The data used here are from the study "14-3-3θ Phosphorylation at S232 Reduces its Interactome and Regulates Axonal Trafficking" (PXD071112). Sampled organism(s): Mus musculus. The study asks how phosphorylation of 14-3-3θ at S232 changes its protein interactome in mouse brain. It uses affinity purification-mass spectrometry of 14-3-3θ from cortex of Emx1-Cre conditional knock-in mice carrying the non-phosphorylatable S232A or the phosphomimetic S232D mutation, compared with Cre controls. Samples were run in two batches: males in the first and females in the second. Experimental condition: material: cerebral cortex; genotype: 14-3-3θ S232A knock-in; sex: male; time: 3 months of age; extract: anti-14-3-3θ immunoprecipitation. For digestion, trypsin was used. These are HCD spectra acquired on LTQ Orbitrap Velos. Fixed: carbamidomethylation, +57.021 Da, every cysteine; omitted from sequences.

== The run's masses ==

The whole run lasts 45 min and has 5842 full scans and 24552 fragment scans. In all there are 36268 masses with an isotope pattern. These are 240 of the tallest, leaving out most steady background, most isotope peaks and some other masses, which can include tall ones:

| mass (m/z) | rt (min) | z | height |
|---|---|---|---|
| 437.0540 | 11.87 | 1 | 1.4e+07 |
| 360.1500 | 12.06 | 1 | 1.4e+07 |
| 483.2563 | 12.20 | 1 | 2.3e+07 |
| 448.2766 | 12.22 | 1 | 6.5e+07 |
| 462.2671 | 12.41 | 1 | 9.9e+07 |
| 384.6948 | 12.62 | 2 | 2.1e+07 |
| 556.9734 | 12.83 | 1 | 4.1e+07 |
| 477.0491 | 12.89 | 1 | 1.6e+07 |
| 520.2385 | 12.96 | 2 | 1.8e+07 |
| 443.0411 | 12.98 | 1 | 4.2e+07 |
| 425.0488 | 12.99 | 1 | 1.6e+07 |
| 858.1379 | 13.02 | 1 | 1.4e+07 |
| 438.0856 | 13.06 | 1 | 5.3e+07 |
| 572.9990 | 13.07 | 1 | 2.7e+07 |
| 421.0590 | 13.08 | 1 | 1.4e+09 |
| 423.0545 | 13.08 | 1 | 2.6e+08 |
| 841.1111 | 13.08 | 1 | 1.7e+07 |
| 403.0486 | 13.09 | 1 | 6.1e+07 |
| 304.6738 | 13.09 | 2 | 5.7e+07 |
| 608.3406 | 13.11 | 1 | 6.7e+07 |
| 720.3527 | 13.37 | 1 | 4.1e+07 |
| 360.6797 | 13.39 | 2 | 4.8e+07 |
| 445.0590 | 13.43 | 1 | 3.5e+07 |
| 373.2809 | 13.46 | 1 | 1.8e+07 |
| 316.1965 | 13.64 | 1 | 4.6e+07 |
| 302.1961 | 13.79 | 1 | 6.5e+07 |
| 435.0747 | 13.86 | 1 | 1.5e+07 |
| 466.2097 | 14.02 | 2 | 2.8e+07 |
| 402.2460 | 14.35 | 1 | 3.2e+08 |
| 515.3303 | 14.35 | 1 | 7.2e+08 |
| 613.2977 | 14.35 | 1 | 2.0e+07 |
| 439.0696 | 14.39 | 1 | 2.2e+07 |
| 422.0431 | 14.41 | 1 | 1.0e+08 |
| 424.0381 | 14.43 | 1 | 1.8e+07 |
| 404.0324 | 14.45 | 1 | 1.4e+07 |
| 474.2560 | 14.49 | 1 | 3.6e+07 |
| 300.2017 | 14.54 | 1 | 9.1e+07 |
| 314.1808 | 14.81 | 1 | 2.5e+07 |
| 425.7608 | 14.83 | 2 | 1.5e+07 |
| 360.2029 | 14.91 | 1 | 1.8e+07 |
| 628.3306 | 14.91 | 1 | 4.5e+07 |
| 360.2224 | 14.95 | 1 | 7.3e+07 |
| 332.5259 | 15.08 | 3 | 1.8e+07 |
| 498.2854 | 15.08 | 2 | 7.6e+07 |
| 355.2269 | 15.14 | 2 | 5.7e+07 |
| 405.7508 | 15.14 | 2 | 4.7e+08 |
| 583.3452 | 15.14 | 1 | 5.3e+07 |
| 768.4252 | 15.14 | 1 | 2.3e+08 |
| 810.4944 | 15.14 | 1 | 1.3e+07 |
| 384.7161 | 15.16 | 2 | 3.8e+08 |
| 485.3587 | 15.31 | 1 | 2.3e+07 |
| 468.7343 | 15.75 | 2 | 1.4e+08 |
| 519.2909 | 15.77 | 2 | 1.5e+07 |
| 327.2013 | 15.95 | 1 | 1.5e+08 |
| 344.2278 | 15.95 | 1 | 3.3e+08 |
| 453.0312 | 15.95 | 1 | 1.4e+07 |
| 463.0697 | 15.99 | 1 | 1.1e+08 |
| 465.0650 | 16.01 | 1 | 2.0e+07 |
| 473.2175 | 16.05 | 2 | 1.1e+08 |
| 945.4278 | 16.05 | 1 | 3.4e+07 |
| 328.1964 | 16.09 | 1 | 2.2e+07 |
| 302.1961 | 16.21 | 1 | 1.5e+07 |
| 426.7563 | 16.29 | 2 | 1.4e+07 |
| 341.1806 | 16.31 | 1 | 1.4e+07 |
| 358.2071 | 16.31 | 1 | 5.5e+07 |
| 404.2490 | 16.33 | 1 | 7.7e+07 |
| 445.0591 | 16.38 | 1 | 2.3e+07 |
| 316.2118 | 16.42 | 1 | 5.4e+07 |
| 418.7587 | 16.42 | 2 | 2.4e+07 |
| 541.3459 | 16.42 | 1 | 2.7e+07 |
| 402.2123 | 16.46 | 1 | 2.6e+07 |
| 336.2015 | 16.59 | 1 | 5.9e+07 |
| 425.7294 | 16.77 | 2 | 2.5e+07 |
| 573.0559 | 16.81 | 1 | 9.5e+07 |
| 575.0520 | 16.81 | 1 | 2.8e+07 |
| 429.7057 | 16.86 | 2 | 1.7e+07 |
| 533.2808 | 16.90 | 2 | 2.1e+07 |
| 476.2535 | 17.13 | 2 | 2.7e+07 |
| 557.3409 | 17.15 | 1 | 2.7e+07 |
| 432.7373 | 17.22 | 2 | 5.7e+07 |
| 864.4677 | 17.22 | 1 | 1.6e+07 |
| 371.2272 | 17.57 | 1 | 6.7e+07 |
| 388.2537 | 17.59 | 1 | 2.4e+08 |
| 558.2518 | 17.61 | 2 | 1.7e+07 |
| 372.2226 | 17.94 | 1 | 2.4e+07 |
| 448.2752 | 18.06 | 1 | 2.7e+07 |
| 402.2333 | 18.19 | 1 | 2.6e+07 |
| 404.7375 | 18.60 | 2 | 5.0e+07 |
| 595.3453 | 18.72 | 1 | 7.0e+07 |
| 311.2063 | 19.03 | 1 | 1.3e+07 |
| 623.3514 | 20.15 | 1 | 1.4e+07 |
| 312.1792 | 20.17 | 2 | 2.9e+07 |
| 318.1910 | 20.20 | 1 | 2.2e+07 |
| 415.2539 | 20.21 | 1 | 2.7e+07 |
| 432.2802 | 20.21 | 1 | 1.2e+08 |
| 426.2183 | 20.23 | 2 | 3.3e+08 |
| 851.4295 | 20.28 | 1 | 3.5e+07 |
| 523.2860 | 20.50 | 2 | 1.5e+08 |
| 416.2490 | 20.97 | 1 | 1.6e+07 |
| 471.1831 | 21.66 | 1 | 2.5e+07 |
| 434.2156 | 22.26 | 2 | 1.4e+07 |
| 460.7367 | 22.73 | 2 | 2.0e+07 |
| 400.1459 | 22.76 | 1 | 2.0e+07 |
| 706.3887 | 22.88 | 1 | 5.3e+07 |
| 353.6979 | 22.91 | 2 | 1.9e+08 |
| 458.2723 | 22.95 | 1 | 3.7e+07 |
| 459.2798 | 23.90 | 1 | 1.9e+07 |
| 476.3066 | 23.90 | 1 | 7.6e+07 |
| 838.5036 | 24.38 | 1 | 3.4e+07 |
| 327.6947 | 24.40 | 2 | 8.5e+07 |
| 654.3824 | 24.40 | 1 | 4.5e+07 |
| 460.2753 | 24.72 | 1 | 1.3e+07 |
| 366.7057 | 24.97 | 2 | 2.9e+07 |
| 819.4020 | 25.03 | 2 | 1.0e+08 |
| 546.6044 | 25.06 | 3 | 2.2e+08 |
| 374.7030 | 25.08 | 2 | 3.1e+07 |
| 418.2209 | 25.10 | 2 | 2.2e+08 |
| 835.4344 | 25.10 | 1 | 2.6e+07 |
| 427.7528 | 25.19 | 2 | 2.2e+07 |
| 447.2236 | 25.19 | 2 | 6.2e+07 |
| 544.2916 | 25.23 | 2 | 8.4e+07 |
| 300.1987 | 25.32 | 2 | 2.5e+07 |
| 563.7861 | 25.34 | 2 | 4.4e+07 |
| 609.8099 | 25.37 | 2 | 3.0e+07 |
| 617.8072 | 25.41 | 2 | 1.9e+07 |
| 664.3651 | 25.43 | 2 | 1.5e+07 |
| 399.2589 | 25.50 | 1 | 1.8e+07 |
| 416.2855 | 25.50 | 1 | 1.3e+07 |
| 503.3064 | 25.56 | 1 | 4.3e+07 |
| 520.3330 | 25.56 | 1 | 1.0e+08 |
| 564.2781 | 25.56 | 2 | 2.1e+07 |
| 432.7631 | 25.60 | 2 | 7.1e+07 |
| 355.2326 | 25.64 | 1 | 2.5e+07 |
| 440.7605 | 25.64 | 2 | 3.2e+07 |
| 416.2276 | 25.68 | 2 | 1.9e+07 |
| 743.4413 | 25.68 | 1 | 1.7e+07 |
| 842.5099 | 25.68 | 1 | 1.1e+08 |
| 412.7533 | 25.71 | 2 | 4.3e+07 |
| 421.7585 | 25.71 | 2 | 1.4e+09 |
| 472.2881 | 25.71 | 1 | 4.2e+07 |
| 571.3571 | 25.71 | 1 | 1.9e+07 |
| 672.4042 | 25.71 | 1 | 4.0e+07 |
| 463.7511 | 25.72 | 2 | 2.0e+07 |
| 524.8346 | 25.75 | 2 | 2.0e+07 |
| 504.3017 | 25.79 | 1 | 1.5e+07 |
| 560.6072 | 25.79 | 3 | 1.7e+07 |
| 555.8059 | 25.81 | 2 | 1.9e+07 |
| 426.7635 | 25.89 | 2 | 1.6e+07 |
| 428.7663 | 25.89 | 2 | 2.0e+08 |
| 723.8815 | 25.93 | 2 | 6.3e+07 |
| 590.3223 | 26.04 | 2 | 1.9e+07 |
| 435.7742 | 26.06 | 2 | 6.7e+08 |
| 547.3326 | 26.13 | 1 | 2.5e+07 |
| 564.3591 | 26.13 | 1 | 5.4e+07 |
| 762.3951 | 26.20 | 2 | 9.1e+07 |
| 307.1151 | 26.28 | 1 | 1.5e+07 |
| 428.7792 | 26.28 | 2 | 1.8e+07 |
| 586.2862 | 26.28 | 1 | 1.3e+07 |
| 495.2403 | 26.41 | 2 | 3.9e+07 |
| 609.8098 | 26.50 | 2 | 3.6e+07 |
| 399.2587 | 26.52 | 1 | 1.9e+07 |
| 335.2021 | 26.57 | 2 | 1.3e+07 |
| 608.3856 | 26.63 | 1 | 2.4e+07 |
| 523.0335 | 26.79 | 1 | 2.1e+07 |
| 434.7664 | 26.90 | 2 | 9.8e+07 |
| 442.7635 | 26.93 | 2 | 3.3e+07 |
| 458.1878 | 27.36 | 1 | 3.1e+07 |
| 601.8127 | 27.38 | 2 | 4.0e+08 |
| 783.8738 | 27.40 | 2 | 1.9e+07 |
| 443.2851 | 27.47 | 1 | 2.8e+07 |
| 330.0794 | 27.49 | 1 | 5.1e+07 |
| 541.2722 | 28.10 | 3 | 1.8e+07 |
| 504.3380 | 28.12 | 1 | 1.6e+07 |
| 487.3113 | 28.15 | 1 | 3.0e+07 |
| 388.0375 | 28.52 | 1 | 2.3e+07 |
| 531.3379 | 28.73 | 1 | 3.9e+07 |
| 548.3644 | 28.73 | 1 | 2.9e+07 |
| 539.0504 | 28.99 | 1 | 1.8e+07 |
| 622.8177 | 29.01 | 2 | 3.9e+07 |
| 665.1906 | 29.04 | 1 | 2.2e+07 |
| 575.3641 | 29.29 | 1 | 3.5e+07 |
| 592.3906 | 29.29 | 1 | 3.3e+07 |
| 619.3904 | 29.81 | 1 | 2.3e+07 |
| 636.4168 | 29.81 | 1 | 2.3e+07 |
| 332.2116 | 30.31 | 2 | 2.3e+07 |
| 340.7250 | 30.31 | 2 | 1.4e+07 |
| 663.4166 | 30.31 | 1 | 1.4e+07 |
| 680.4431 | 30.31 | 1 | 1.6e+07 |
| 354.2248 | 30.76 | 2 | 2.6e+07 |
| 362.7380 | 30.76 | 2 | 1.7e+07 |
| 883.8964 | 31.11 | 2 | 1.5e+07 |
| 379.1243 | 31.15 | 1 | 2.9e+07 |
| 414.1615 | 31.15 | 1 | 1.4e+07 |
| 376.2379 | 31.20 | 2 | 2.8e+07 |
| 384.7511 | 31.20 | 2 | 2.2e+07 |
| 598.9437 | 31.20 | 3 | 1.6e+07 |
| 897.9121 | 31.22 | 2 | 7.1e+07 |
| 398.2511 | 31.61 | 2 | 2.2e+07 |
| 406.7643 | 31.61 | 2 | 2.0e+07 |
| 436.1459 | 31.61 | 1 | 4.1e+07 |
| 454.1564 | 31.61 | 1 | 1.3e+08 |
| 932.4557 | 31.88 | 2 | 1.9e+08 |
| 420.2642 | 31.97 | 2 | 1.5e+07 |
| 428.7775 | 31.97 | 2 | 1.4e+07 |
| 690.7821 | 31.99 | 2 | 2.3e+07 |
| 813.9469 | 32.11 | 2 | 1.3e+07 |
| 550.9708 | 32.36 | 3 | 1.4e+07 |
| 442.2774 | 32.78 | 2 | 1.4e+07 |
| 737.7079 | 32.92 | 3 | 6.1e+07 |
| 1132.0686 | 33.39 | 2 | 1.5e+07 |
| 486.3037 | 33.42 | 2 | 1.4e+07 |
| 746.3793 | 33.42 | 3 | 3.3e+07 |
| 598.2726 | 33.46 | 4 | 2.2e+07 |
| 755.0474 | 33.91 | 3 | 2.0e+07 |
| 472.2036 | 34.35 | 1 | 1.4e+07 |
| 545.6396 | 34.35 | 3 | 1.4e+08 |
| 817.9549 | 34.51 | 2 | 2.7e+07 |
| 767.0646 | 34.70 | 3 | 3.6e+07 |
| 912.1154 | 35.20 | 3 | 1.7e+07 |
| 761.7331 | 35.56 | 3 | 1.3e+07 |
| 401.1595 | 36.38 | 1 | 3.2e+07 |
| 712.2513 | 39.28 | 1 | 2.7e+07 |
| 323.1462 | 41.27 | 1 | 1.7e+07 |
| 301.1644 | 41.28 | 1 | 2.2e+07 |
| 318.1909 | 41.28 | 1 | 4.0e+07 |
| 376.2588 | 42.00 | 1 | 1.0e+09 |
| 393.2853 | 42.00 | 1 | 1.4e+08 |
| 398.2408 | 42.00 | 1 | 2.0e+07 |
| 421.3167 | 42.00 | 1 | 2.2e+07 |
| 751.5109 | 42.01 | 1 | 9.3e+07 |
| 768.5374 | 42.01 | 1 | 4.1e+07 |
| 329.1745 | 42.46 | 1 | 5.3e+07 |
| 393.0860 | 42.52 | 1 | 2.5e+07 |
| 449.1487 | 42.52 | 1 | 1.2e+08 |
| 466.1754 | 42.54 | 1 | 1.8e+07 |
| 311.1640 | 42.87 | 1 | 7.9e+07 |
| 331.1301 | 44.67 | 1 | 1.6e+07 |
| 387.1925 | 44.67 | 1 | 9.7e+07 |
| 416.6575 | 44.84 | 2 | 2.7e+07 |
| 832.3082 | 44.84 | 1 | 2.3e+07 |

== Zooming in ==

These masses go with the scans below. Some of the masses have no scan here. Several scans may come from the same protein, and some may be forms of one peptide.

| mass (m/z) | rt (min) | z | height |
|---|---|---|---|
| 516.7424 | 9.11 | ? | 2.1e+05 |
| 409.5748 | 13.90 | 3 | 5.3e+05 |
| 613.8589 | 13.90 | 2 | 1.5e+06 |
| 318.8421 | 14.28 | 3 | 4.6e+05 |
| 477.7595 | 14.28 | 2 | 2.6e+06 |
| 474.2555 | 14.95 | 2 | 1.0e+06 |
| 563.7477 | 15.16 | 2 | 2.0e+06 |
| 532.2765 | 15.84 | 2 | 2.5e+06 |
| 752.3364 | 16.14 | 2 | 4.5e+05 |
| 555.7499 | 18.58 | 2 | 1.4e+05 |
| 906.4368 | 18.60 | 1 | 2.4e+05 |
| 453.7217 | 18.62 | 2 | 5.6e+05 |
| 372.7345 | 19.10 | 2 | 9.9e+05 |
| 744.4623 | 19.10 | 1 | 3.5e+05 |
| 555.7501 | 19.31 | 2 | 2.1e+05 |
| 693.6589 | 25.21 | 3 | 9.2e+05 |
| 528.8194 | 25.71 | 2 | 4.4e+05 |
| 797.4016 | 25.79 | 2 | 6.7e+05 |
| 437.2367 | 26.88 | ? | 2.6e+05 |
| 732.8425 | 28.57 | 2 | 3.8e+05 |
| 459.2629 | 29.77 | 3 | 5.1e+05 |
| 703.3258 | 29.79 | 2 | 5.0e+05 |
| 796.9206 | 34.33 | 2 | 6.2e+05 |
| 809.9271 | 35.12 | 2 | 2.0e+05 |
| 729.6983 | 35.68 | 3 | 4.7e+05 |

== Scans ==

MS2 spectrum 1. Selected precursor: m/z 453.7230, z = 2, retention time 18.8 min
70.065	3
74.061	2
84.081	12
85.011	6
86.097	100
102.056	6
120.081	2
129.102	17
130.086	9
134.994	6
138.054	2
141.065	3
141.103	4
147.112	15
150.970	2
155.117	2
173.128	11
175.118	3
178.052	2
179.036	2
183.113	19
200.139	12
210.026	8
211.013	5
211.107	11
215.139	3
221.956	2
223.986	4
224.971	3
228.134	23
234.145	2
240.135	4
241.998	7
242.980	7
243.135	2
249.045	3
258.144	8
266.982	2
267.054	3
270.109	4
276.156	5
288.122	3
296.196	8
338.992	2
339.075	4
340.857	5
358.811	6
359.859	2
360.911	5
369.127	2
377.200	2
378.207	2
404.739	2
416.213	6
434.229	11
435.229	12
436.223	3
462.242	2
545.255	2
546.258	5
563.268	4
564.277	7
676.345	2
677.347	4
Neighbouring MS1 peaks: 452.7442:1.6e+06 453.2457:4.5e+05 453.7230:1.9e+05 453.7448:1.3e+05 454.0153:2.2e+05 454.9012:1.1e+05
Possible identities: {"TEIEGTEK": "confident, 99%"}
Annotation: {"74.061": "a1", "84.081": "imm(K-NH3)", "86.097": "imm(L/I)", "102.056": "imm(E)", "129.102": "y1-H2O", "130.086": "y1-NH3", "147.112": "y1", "258.144": "y2-H2O", "276.156": "y2", "377.200": "y3", "416.213": "y4-H2O", "434.229": "y4", "545.255": "y5-H2O", "563.268": "y5", "676.345": "y6"}

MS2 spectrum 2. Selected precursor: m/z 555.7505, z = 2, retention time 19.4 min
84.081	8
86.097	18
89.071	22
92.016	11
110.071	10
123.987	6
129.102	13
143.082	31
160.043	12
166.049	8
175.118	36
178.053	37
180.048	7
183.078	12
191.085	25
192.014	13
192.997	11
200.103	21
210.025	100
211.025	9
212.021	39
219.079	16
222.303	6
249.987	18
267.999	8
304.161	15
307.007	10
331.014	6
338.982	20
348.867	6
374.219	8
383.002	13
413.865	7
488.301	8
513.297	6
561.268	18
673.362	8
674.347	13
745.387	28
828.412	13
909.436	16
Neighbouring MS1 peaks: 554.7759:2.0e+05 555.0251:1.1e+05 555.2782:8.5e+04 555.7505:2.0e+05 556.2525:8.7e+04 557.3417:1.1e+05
Possible identities: {"SMM[Oxidation]ALQEER": "confident, 99%"}
Annotation: {"86.097": "imm(L/I)", "175.118": "y1", "191.085": "a2", "219.079": "b2", "304.161": "y2", "561.268": "y4", "674.347": "y5", "745.387": "y6"}

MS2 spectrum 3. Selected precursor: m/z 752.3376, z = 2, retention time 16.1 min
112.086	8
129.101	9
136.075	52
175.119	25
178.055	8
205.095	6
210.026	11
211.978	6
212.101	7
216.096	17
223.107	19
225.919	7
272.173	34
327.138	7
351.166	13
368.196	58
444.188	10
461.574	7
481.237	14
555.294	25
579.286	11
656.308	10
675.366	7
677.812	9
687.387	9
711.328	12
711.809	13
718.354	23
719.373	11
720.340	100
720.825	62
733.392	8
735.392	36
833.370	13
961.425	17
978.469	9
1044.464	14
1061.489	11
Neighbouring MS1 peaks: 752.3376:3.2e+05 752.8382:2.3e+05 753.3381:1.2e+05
Possible identities: {"AGSYM[Oxidation]QDYGSRPR": "leaning, 75%"}
Annotation: {"112.086": "imm(R-NH3)", "136.075": "imm(Y)", "175.119": "y1", "216.096": "b3", "272.173": "y2", "368.196": "y6^2+", "481.237": "y8-NH3^2+", "555.294": "y5-NH3", "718.354": "y6-NH3", "720.340": "prec-CH4SO^2+", "735.392": "y6", "978.469": "y8"}

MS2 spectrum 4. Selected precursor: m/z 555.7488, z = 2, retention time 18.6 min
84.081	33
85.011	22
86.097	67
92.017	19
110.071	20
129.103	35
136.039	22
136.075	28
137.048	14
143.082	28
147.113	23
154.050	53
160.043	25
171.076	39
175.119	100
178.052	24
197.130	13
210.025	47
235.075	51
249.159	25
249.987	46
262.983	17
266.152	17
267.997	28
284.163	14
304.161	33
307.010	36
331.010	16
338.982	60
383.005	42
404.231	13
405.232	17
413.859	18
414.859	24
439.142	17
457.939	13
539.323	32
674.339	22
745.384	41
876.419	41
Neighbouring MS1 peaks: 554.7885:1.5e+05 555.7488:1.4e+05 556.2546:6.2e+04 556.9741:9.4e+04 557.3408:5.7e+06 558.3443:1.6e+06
The same precursor as scan 2. A modification may sit on another residue here, which would move the fragments between the two sites. The peaks in common include that scan's y1, y2, y5 and y6.
Possible identities: {"SM[Oxidation]MALQEER": "confident, 99%"}
Annotation: {"86.097": "imm(L/I)", "171.076": "b2-CH4SO", "175.119": "y1", "235.075": "b2", "304.161": "y2", "674.339": "y5", "745.384": "y6", "876.419": "y7"}

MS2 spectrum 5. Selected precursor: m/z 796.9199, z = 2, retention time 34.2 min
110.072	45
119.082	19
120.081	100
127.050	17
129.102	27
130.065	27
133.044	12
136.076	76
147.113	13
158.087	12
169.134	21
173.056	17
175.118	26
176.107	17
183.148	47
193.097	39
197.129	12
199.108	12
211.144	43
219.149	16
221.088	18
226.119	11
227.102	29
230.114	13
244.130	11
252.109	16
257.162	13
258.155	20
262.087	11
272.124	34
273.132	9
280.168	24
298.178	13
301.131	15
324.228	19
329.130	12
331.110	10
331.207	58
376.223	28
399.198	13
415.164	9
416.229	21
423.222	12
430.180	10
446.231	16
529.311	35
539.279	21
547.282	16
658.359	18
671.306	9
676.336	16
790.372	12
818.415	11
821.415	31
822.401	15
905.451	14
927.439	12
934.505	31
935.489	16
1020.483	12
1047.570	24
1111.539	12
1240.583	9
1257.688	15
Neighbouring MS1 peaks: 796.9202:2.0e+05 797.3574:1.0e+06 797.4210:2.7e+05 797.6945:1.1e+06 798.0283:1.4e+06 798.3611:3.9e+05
Possible identities: {"DGYPIILYEIPSGR": "confident, 99%"}
Annotation: {"136.076": "imm(Y)", "173.056": "b2", "175.118": "y1", "280.168": "internal IPS-H2O", "298.178": "internal IPS", "324.228": "internal PII", "399.198": "y4-NH3", "415.164": "b4-H2O", "416.229": "y4", "529.311": "y5", "658.359": "y6", "821.415": "y7", "934.505": "y8", "935.489": "b8", "1047.570": "y9"}

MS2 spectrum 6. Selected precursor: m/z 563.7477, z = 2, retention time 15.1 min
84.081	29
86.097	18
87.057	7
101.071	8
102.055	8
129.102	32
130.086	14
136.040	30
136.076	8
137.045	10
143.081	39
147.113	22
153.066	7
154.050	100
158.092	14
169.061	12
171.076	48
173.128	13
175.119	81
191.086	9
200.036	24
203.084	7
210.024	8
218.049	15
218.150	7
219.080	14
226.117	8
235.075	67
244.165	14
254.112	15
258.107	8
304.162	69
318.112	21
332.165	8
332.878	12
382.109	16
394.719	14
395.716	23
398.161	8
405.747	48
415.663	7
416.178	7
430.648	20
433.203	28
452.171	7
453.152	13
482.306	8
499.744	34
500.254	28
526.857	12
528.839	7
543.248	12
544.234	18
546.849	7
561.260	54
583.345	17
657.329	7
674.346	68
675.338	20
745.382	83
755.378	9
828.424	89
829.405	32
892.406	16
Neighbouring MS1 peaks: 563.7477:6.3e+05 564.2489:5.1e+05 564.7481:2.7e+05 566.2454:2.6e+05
Against scan 2, this peptide measures about 15.99 Da heavier. Recurring here: scan 2's y1, y2, y4, y5 and y6. Moved by the same mass: that scan's b2 to 235.075.
Possible identities: {"SM[Oxidation]M[Oxidation]ALQEER": "confident, 99%"}
Annotation: {"86.097": "imm(L/I)", "101.071": "imm(Q)", "102.055": "imm(E)", "158.092": "y1-NH3", "171.076": "b2-CH4SO", "175.119": "y1", "235.075": "b2", "304.162": "y2", "318.112": "b3-CH4SO", "332.165": "internal M[Oxidation]AL", "382.109": "b3", "416.178": "y3-NH3", "433.203": "y3", "543.248": "y4-H2O", "544.234": "y4-NH3", "561.260": "y4", "674.346": "y5", "745.382": "y6", "828.424": "y7-CH4SO"}

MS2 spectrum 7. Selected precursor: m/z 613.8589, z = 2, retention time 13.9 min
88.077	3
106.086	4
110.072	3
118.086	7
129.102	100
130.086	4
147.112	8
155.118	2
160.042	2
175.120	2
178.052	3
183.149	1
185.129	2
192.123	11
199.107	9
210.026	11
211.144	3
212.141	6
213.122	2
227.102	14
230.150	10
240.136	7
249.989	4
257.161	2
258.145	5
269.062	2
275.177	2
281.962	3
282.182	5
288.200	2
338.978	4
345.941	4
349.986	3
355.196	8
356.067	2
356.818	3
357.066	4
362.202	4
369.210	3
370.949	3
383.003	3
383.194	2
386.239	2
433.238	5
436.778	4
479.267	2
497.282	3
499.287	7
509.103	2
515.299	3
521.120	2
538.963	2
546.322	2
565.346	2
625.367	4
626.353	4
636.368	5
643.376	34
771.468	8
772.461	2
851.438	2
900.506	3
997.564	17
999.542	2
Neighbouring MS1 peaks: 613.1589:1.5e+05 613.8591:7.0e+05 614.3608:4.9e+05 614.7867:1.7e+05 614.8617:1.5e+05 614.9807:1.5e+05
Possible identities: {"TKPEKPLASQK": "confident, 99%"}
Annotation: {"129.102": "y1-H2O", "130.086": "y1-NH3", "147.112": "y1", "212.141": "b2-H2O", "213.122": "b2-NH3", "230.150": "b2", "257.161": "y2-H2O", "258.145": "y2-NH3", "282.182": "internal PLA", "355.196": "internal KPE", "362.202": "y3", "369.210": "internal PLAS", "386.239": "y7^2+", "433.238": "y4", "499.287": "y9^2+", "546.322": "y5", "625.367": "y6-H2O", "626.353": "y6-NH3", "636.368": "internal PEKPLA", "643.376": "y6", "771.468": "y7", "900.506": "y8", "997.564": "y9"}

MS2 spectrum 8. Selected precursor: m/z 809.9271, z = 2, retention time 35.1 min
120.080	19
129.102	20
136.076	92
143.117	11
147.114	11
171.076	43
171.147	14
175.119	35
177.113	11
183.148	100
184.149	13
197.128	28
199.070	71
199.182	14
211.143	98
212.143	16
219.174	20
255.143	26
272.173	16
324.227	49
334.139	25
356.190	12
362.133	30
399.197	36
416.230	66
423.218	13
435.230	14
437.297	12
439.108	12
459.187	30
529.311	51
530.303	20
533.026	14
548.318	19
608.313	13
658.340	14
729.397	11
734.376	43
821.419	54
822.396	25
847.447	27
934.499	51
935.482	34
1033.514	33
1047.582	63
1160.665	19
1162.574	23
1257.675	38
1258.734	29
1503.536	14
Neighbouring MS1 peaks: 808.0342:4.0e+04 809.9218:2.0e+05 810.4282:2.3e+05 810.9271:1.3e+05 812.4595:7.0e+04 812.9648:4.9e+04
Relative to scan 5, this peptide measures about 26.01 Da heavier. Shared peaks include scan 5's y1, y4, y5, y7, y8 and y9. Shifted by that mass: that scan's b2 to 199.070.
Possible identities: {"[Delta:H(2)C(2)]-DGYPIILYEIPSGR": "fairly confident, 85%"}
Annotation: {"136.076": "imm(Y)", "171.076": "a2", "175.119": "y1", "183.148": "internal PI-CO", "184.149": "internal PI-CO 13C", "199.070": "b2", "211.143": "internal PI", "324.227": "internal PII", "334.139": "a3", "362.133": "b3", "399.197": "y4-NH3", "416.230": "y4", "459.187": "b4", "529.311": "y5", "658.340": "y6", "821.419": "y7", "934.499": "y8", "1047.582": "y9", "1160.665": "y10"}

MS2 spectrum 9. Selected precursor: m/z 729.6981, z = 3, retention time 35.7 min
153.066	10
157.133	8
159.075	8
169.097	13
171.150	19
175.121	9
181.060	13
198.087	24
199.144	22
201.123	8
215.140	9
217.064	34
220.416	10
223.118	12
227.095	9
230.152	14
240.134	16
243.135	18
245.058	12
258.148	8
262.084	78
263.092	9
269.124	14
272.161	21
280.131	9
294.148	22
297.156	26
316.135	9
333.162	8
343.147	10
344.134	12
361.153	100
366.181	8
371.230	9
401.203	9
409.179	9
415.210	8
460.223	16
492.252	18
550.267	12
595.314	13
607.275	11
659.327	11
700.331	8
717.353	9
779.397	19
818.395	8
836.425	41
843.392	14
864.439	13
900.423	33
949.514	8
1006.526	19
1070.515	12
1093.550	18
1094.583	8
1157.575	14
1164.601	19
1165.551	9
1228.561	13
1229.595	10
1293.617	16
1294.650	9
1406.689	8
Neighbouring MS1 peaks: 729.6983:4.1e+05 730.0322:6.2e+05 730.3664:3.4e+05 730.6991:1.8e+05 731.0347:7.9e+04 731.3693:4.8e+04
Possible identities: {"M[Oxidation]NVVVSALEASGLGPSHLDM[Oxidation]K": "confident, 99%"}
Annotation: {"198.087": "b2-CH4SO", "230.152": "y2-CH4SO", "245.058": "b2-NH3", "262.084": "b2", "272.161": "internal SAL", "294.148": "y2", "297.156": "b3-CH4SO", "333.162": "a3", "343.147": "b3-H2O", "344.134": "b3-NH3", "361.153": "b3", "371.230": "internal VSAL", "401.203": "internal SALE", "409.179": "y3", "460.223": "b4", "659.327": "y5", "700.331": "b7-NH3", "717.353": "b7", "836.425": "y8-CH4SO", "843.392": "y7", "864.439": "y17^2+", "900.423": "y8", "949.514": "y9-CH4SO", "1006.526": "y10-CH4SO", "1070.515": "y10", "1157.575": "y11", "1164.601": "y12-CH4SO"}

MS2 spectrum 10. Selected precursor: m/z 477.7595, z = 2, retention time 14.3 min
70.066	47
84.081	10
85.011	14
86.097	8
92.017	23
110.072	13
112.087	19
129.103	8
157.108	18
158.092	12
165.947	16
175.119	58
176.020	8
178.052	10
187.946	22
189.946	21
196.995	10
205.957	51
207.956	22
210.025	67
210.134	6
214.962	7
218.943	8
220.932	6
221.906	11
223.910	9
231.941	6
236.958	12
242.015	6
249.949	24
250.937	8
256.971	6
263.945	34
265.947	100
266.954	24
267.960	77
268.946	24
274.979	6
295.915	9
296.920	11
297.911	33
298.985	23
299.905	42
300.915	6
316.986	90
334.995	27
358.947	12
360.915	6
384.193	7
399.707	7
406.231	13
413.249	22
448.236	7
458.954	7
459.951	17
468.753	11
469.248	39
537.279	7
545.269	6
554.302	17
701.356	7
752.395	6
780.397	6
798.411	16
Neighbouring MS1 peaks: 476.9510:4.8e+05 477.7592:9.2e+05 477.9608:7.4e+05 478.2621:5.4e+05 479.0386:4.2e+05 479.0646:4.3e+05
Possible identities: {"RPGVSGPER": "confident, 99%"}
Annotation: {"70.066": "imm(P)", "112.087": "imm(R-NH3)", "157.108": "y1-H2O", "158.092": "y1-NH3", "175.119": "y1", "399.707": "y8^2+", "468.753": "prec-H2O^2+", "469.248": "prec-NH3^2+", "537.279": "b6-NH3", "545.269": "y5", "554.302": "b6", "701.356": "y7", "780.397": "b8", "798.411": "y8"}

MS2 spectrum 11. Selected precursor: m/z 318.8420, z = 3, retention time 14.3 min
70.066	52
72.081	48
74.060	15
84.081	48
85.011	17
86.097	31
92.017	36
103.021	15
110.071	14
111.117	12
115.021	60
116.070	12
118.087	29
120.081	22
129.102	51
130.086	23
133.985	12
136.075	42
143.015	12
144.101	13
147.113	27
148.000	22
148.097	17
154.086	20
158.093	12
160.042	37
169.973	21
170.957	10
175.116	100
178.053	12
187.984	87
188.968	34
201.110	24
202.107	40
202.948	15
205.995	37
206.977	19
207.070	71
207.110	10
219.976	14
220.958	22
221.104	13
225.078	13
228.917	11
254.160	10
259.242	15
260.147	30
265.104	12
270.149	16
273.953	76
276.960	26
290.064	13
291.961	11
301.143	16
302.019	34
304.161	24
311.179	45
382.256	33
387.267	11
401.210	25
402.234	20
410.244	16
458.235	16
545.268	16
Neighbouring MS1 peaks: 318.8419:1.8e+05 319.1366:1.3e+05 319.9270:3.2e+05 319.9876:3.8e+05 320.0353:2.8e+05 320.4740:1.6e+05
Possible identities: {"RPGVSGPER": "confident, 99%"}
Annotation: {"70.066": "imm(P)", "72.081": "imm(V)", "158.093": "y1-NH3", "175.116": "y1", "201.110": "y3^2+", "221.104": "y4-NH3^2+", "254.160": "b2", "304.161": "y2", "311.179": "b3", "382.256": "a4", "401.210": "y3", "410.244": "b4", "458.235": "y4", "545.268": "y5"}

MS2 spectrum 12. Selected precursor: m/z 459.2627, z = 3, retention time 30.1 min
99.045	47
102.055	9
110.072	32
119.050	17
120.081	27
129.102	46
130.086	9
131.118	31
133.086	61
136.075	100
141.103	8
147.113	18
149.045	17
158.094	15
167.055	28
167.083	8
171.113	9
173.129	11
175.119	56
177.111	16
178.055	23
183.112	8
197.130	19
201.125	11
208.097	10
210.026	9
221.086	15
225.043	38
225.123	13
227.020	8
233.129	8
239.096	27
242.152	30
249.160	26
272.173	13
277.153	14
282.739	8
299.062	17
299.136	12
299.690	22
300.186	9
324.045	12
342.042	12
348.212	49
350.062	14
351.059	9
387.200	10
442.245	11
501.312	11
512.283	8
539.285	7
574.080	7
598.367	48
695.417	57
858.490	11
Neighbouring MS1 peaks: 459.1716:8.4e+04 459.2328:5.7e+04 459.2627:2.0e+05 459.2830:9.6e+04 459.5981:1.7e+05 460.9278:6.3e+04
Possible identities: {"LQLYYPPTKPR": "confident, 99%"}
Annotation: {"136.075": "imm(Y)", "158.094": "y1-NH3", "175.119": "y1", "225.123": "b2-NH3", "242.152": "b2", "272.173": "y2", "299.690": "y5^2+", "348.212": "y6^2+", "501.312": "y4", "598.367": "y5", "695.417": "y6", "858.490": "y7"}

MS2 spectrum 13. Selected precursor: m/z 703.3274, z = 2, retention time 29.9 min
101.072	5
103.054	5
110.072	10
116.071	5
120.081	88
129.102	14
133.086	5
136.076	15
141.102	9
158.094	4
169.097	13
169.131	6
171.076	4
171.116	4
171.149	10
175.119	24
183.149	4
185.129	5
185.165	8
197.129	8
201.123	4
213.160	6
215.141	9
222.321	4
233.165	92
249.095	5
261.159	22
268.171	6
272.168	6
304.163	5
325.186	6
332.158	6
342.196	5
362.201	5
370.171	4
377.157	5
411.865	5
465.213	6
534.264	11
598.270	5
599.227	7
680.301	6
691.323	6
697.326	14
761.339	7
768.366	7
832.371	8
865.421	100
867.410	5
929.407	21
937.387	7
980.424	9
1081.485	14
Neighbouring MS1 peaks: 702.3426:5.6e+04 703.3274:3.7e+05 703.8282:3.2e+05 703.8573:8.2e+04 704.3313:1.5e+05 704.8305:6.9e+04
Possible identities: {"FITDPAYFM[Oxidation]ER": "confident, 99%"}
Annotation: {"120.081": "imm(F)", "136.076": "imm(Y)", "141.102": "internal PA-CO", "158.094": "y1-NH3", "169.097": "internal PA", "175.119": "y1", "197.129": "internal IT-H2O", "215.141": "internal IT", "233.165": "a2", "261.159": "b2", "304.163": "y2", "332.158": "internal PAY", "362.201": "b3", "465.213": "y7^2+", "534.264": "y4-CH4SO", "598.270": "y4", "697.326": "y5-CH4SO", "761.339": "y5", "768.366": "y6-CH4SO", "832.371": "y6", "865.421": "y7-CH4SO", "929.407": "y7"}

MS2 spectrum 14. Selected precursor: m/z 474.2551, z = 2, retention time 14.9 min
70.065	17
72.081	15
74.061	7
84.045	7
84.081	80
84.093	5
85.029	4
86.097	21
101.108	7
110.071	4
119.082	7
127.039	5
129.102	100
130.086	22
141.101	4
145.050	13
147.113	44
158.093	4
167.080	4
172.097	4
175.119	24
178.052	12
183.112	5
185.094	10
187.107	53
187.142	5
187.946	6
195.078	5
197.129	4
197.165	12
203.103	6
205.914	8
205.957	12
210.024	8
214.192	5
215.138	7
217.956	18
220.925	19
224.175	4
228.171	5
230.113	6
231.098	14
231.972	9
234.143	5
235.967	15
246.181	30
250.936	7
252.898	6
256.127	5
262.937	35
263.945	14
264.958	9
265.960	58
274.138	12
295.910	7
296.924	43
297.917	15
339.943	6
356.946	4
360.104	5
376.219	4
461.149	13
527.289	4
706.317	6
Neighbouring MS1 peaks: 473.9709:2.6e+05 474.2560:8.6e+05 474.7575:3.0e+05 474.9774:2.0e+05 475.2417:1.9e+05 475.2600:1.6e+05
Possible identities: {"KITEDDVK": "fairly confident, 90%"}
Annotation: {"72.081": "imm(V)", "74.061": "imm(T)", "84.045": "imm(E-H2O)", "84.081": "imm(K-NH3)", "86.097": "imm(L/I)", "101.108": "a1", "129.102": "y1-H2O", "130.086": "y1-NH3", "147.113": "y1", "214.192": "a2", "224.175": "b2-H2O", "228.171": "y2-H2O", "246.181": "y2", "706.317": "y6"}

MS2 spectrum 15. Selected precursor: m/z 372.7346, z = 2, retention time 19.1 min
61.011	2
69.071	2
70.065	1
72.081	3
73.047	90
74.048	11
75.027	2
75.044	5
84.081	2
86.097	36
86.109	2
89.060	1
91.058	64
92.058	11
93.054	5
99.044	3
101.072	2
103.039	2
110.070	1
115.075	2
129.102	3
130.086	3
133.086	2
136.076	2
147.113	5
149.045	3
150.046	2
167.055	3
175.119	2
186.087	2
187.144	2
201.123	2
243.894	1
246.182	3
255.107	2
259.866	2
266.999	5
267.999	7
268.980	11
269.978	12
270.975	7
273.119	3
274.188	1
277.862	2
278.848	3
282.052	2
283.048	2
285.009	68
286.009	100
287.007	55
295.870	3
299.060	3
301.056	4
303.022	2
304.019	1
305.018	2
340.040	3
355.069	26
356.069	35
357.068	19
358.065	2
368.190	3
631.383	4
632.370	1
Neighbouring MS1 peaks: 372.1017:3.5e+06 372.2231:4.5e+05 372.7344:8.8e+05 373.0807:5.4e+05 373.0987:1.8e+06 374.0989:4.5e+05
Possible identities: {"IGQSLVK": "fairly confident, 85%"}
Annotation: {"72.081": "imm(V)", "84.081": "imm(K-NH3)", "86.097": "imm(L/I)", "101.072": "imm(Q)", "129.102": "y1-H2O", "130.086": "y1-NH3", "147.113": "y1", "246.182": "y2", "368.190": "b4-H2O", "631.383": "y6"}

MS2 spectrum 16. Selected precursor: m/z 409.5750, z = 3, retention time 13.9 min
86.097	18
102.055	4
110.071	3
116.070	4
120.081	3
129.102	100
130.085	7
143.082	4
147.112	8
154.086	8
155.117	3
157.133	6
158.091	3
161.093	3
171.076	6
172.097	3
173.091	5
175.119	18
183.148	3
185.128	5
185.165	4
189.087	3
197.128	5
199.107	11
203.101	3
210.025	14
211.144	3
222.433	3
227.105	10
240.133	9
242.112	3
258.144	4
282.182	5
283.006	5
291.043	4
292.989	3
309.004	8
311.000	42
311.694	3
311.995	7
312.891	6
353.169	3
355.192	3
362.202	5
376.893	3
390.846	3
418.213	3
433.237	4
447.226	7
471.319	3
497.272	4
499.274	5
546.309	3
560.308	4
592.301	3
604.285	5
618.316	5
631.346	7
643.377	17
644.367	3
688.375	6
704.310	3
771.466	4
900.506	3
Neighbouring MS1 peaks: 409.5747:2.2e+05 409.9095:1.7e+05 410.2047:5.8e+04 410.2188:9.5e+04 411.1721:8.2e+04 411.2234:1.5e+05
Same neutral mass as scan 7, at another charge and at about the same time. The peaks in common include scan 7's y1, y3, y4, y6, y7 and y8.
Possible identities: {"TKPEKPLASQK": "fairly confident, 95%"}
Annotation: {"86.097": "imm(L/I)", "102.055": "imm(E)", "129.102": "y1-H2O", "130.085": "y1-NH3", "147.112": "y1", "173.091": "y3-NH3^2+", "258.144": "y2-NH3", "362.202": "y3", "433.237": "y4", "643.377": "y6", "771.466": "y7", "900.506": "y8"}

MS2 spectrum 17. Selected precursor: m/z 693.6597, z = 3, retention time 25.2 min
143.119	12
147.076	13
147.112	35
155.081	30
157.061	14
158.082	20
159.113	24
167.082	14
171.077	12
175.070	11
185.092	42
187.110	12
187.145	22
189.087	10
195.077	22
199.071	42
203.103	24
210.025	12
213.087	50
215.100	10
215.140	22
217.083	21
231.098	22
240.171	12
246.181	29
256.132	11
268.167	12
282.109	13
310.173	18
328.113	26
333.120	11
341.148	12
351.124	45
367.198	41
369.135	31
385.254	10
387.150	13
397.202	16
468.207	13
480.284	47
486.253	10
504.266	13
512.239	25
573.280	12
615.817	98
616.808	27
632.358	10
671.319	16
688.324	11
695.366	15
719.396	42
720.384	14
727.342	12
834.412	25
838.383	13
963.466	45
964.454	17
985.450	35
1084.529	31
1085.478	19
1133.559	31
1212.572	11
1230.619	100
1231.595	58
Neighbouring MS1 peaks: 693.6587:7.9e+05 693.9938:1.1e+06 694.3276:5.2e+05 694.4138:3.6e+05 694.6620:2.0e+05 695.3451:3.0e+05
Possible identities: {"ETSSVDTEPGLEDSKEEVK": "confident, 99%"}
Annotation: {"147.112": "y1", "203.103": "a2", "213.087": "b2-H2O", "231.098": "b2", "246.181": "y2", "268.167": "internal PGL", "387.150": "b4-H2O", "486.253": "y4-H2O", "504.266": "y4", "615.817": "y11^2+", "632.358": "y5", "671.319": "y12-H2O^2+", "719.396": "y6", "834.412": "y7", "963.466": "y8", "1133.559": "y10", "1230.619": "y11"}

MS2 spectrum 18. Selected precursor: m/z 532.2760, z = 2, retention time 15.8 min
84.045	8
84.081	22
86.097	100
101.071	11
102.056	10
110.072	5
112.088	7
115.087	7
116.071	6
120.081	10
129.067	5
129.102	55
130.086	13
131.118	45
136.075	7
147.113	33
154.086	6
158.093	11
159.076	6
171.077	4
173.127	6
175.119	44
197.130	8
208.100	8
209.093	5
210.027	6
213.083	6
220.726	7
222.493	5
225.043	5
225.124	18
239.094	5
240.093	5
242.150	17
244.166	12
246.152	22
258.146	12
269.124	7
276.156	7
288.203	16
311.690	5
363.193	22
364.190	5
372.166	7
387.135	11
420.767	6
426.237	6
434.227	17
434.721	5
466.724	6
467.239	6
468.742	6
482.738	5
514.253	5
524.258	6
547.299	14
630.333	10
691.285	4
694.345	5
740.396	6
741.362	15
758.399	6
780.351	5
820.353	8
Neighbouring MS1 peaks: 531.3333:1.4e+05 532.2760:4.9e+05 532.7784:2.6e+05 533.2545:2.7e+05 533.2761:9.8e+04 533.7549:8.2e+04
Possible identities: {"LQQM[Oxidation]LASEK": "confident, 99%"}
Annotation: {"84.045": "imm(E-H2O)", "84.081": "imm(K-NH3)", "86.097": "imm(L/I)", "101.071": "imm(Q)", "102.056": "imm(E)", "129.102": "y1-H2O", "130.086": "y1-NH3", "147.113": "y1", "225.124": "b2-NH3", "242.150": "b2", "258.146": "y2-H2O", "276.156": "y2", "363.193": "y3", "434.227": "y4", "466.724": "y8-H2O^2+", "547.299": "y5", "630.333": "b5", "694.345": "y6"}

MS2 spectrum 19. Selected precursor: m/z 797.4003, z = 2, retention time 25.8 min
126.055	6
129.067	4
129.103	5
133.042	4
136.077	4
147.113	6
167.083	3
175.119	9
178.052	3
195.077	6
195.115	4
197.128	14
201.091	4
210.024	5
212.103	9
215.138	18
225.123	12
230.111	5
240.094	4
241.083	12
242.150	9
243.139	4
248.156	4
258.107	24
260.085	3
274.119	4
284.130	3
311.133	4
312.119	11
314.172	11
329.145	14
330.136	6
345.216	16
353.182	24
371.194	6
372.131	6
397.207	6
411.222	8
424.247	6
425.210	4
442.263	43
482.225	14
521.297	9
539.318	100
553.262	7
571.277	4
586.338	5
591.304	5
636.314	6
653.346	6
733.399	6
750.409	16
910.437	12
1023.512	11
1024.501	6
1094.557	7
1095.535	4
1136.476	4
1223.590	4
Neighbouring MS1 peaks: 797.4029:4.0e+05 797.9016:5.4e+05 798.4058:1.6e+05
Possible identities: {"ELQEALCPNPPPTK": "confident, 98%"}
Annotation: {"129.103": "y1-H2O", "133.042": "imm(C(cam))", "147.113": "y1", "212.103": "internal PN", "215.138": "a2", "225.123": "b2-H2O", "230.111": "internal QE-CO", "240.094": "internal QE-H2O", "242.150": "internal LQ", "248.156": "y2", "258.107": "internal QE", "274.119": "internal LC", "311.133": "internal QEA-H2O", "314.172": "internal EAL", "329.145": "internal QEA", "345.216": "y3", "353.182": "b3-H2O", "371.194": "b3", "372.131": "internal CPN", "424.247": "y4-H2O", "442.263": "y4", "482.225": "b4-H2O", "521.297": "y5-H2O", "539.318": "y5", "553.262": "b5-H2O", "571.277": "b5", "653.346": "y6", "733.399": "y7-NH3", "750.409": "y7", "910.437": "y8", "1023.512": "y9", "1094.557": "y10", "1223.590": "y11"}

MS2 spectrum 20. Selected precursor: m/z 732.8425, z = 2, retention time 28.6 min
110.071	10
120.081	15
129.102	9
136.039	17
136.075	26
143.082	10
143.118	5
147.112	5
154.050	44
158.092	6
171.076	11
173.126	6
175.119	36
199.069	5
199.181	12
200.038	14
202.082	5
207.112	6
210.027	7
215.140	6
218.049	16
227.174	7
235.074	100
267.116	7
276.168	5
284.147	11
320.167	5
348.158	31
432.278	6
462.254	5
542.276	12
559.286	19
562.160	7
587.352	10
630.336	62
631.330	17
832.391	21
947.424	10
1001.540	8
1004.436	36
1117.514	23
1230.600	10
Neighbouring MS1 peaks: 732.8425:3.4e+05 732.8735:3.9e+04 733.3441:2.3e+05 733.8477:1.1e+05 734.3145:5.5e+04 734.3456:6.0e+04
Possible identities: {"SM[Oxidation]IIGDSDAPWTR": "confident, 99%"}
Annotation: {"158.092": "y1-NH3", "171.076": "b2-CH4SO", "175.119": "y1", "199.181": "internal II-CO", "227.174": "internal II", "235.074": "b2", "276.168": "y2", "320.167": "a3", "348.158": "b3", "462.254": "y3", "542.276": "y4-NH3", "630.336": "y5", "832.391": "y7", "947.424": "y8", "1004.436": "y9", "1117.514": "y10", "1230.600": "y11"}

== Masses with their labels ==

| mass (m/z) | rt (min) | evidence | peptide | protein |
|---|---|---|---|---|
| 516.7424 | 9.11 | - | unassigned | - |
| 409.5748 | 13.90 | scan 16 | TKPEKPLASQK | Ahi1 |
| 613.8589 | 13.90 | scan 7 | TKPEKPLASQK | Ahi1 |
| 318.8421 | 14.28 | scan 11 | RPGVSGPER | Hap1 |
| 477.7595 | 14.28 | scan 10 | RPGVSGPER | Hap1 |
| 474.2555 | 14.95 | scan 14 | KITEDDVK | Hap1 |
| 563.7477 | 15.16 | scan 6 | SM[Oxidation]M[Oxidation]ALQEER | Ahi1 |
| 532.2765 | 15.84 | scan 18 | LQQM[Oxidation]LASEK | Hap1 |
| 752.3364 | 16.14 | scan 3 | AGSYM[Oxidation]QDYGSRPR (uncertain) | Hap1, if the peptide is right |
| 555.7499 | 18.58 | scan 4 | SM[Oxidation]MALQEER | Ahi1 |
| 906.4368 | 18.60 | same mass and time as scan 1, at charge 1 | TEIEGTEK | Ptk2b (or a close relative) |
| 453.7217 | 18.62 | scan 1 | TEIEGTEK | Ptk2b (or a close relative) |
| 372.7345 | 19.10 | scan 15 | IGQSLVK | Hap1 |
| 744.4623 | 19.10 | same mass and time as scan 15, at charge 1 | IGQSLVK | Hap1 |
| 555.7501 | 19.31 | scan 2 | SMM[Oxidation]ALQEER | Ahi1 |
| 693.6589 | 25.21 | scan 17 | ETSSVDTEPGLEDSKEEVK | Ahi1 |
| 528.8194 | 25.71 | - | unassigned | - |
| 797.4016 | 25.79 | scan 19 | ELQEALCPNPPPTK | Hap1 |
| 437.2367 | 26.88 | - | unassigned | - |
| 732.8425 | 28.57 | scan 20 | SM[Oxidation]IIGDSDAPWTR | Hap1 |
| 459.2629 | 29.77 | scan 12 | LQLYYPPTKPR | Ahi1 |
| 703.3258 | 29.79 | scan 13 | FITDPAYFM[Oxidation]ER | Hap1 |
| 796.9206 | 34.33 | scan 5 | DGYPIILYEIPSGR | Ahi1 |
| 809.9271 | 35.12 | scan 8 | [Delta:H(2)C(2)]-DGYPIILYEIPSGR | Ahi1 |
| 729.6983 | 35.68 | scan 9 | M[Oxidation]NVVVSALEASGLGPSHLDM[Oxidation]K | Hap1 |

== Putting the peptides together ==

- Scans 2, 4, 5, 6, 7, 8, 12, 16 and 17: 5 peptides of Jouberin (Ahi1, Q8K3E5). These scans cover residues 346-356, 399-407, 418-436, 482-495 and 983-993 of its 1047 residues.
- Scans 9, 10, 11, 13, 14, 15, 18, 19 and 20: 8 peptides of Huntingtin-associated protein 1 (Hap1, O35668). These scans cover residues 67-79, 112-120, 126-147, 166-172, 361-369, 440-450 and 532-552 of its 628 residues. Scan 3 may belong here too.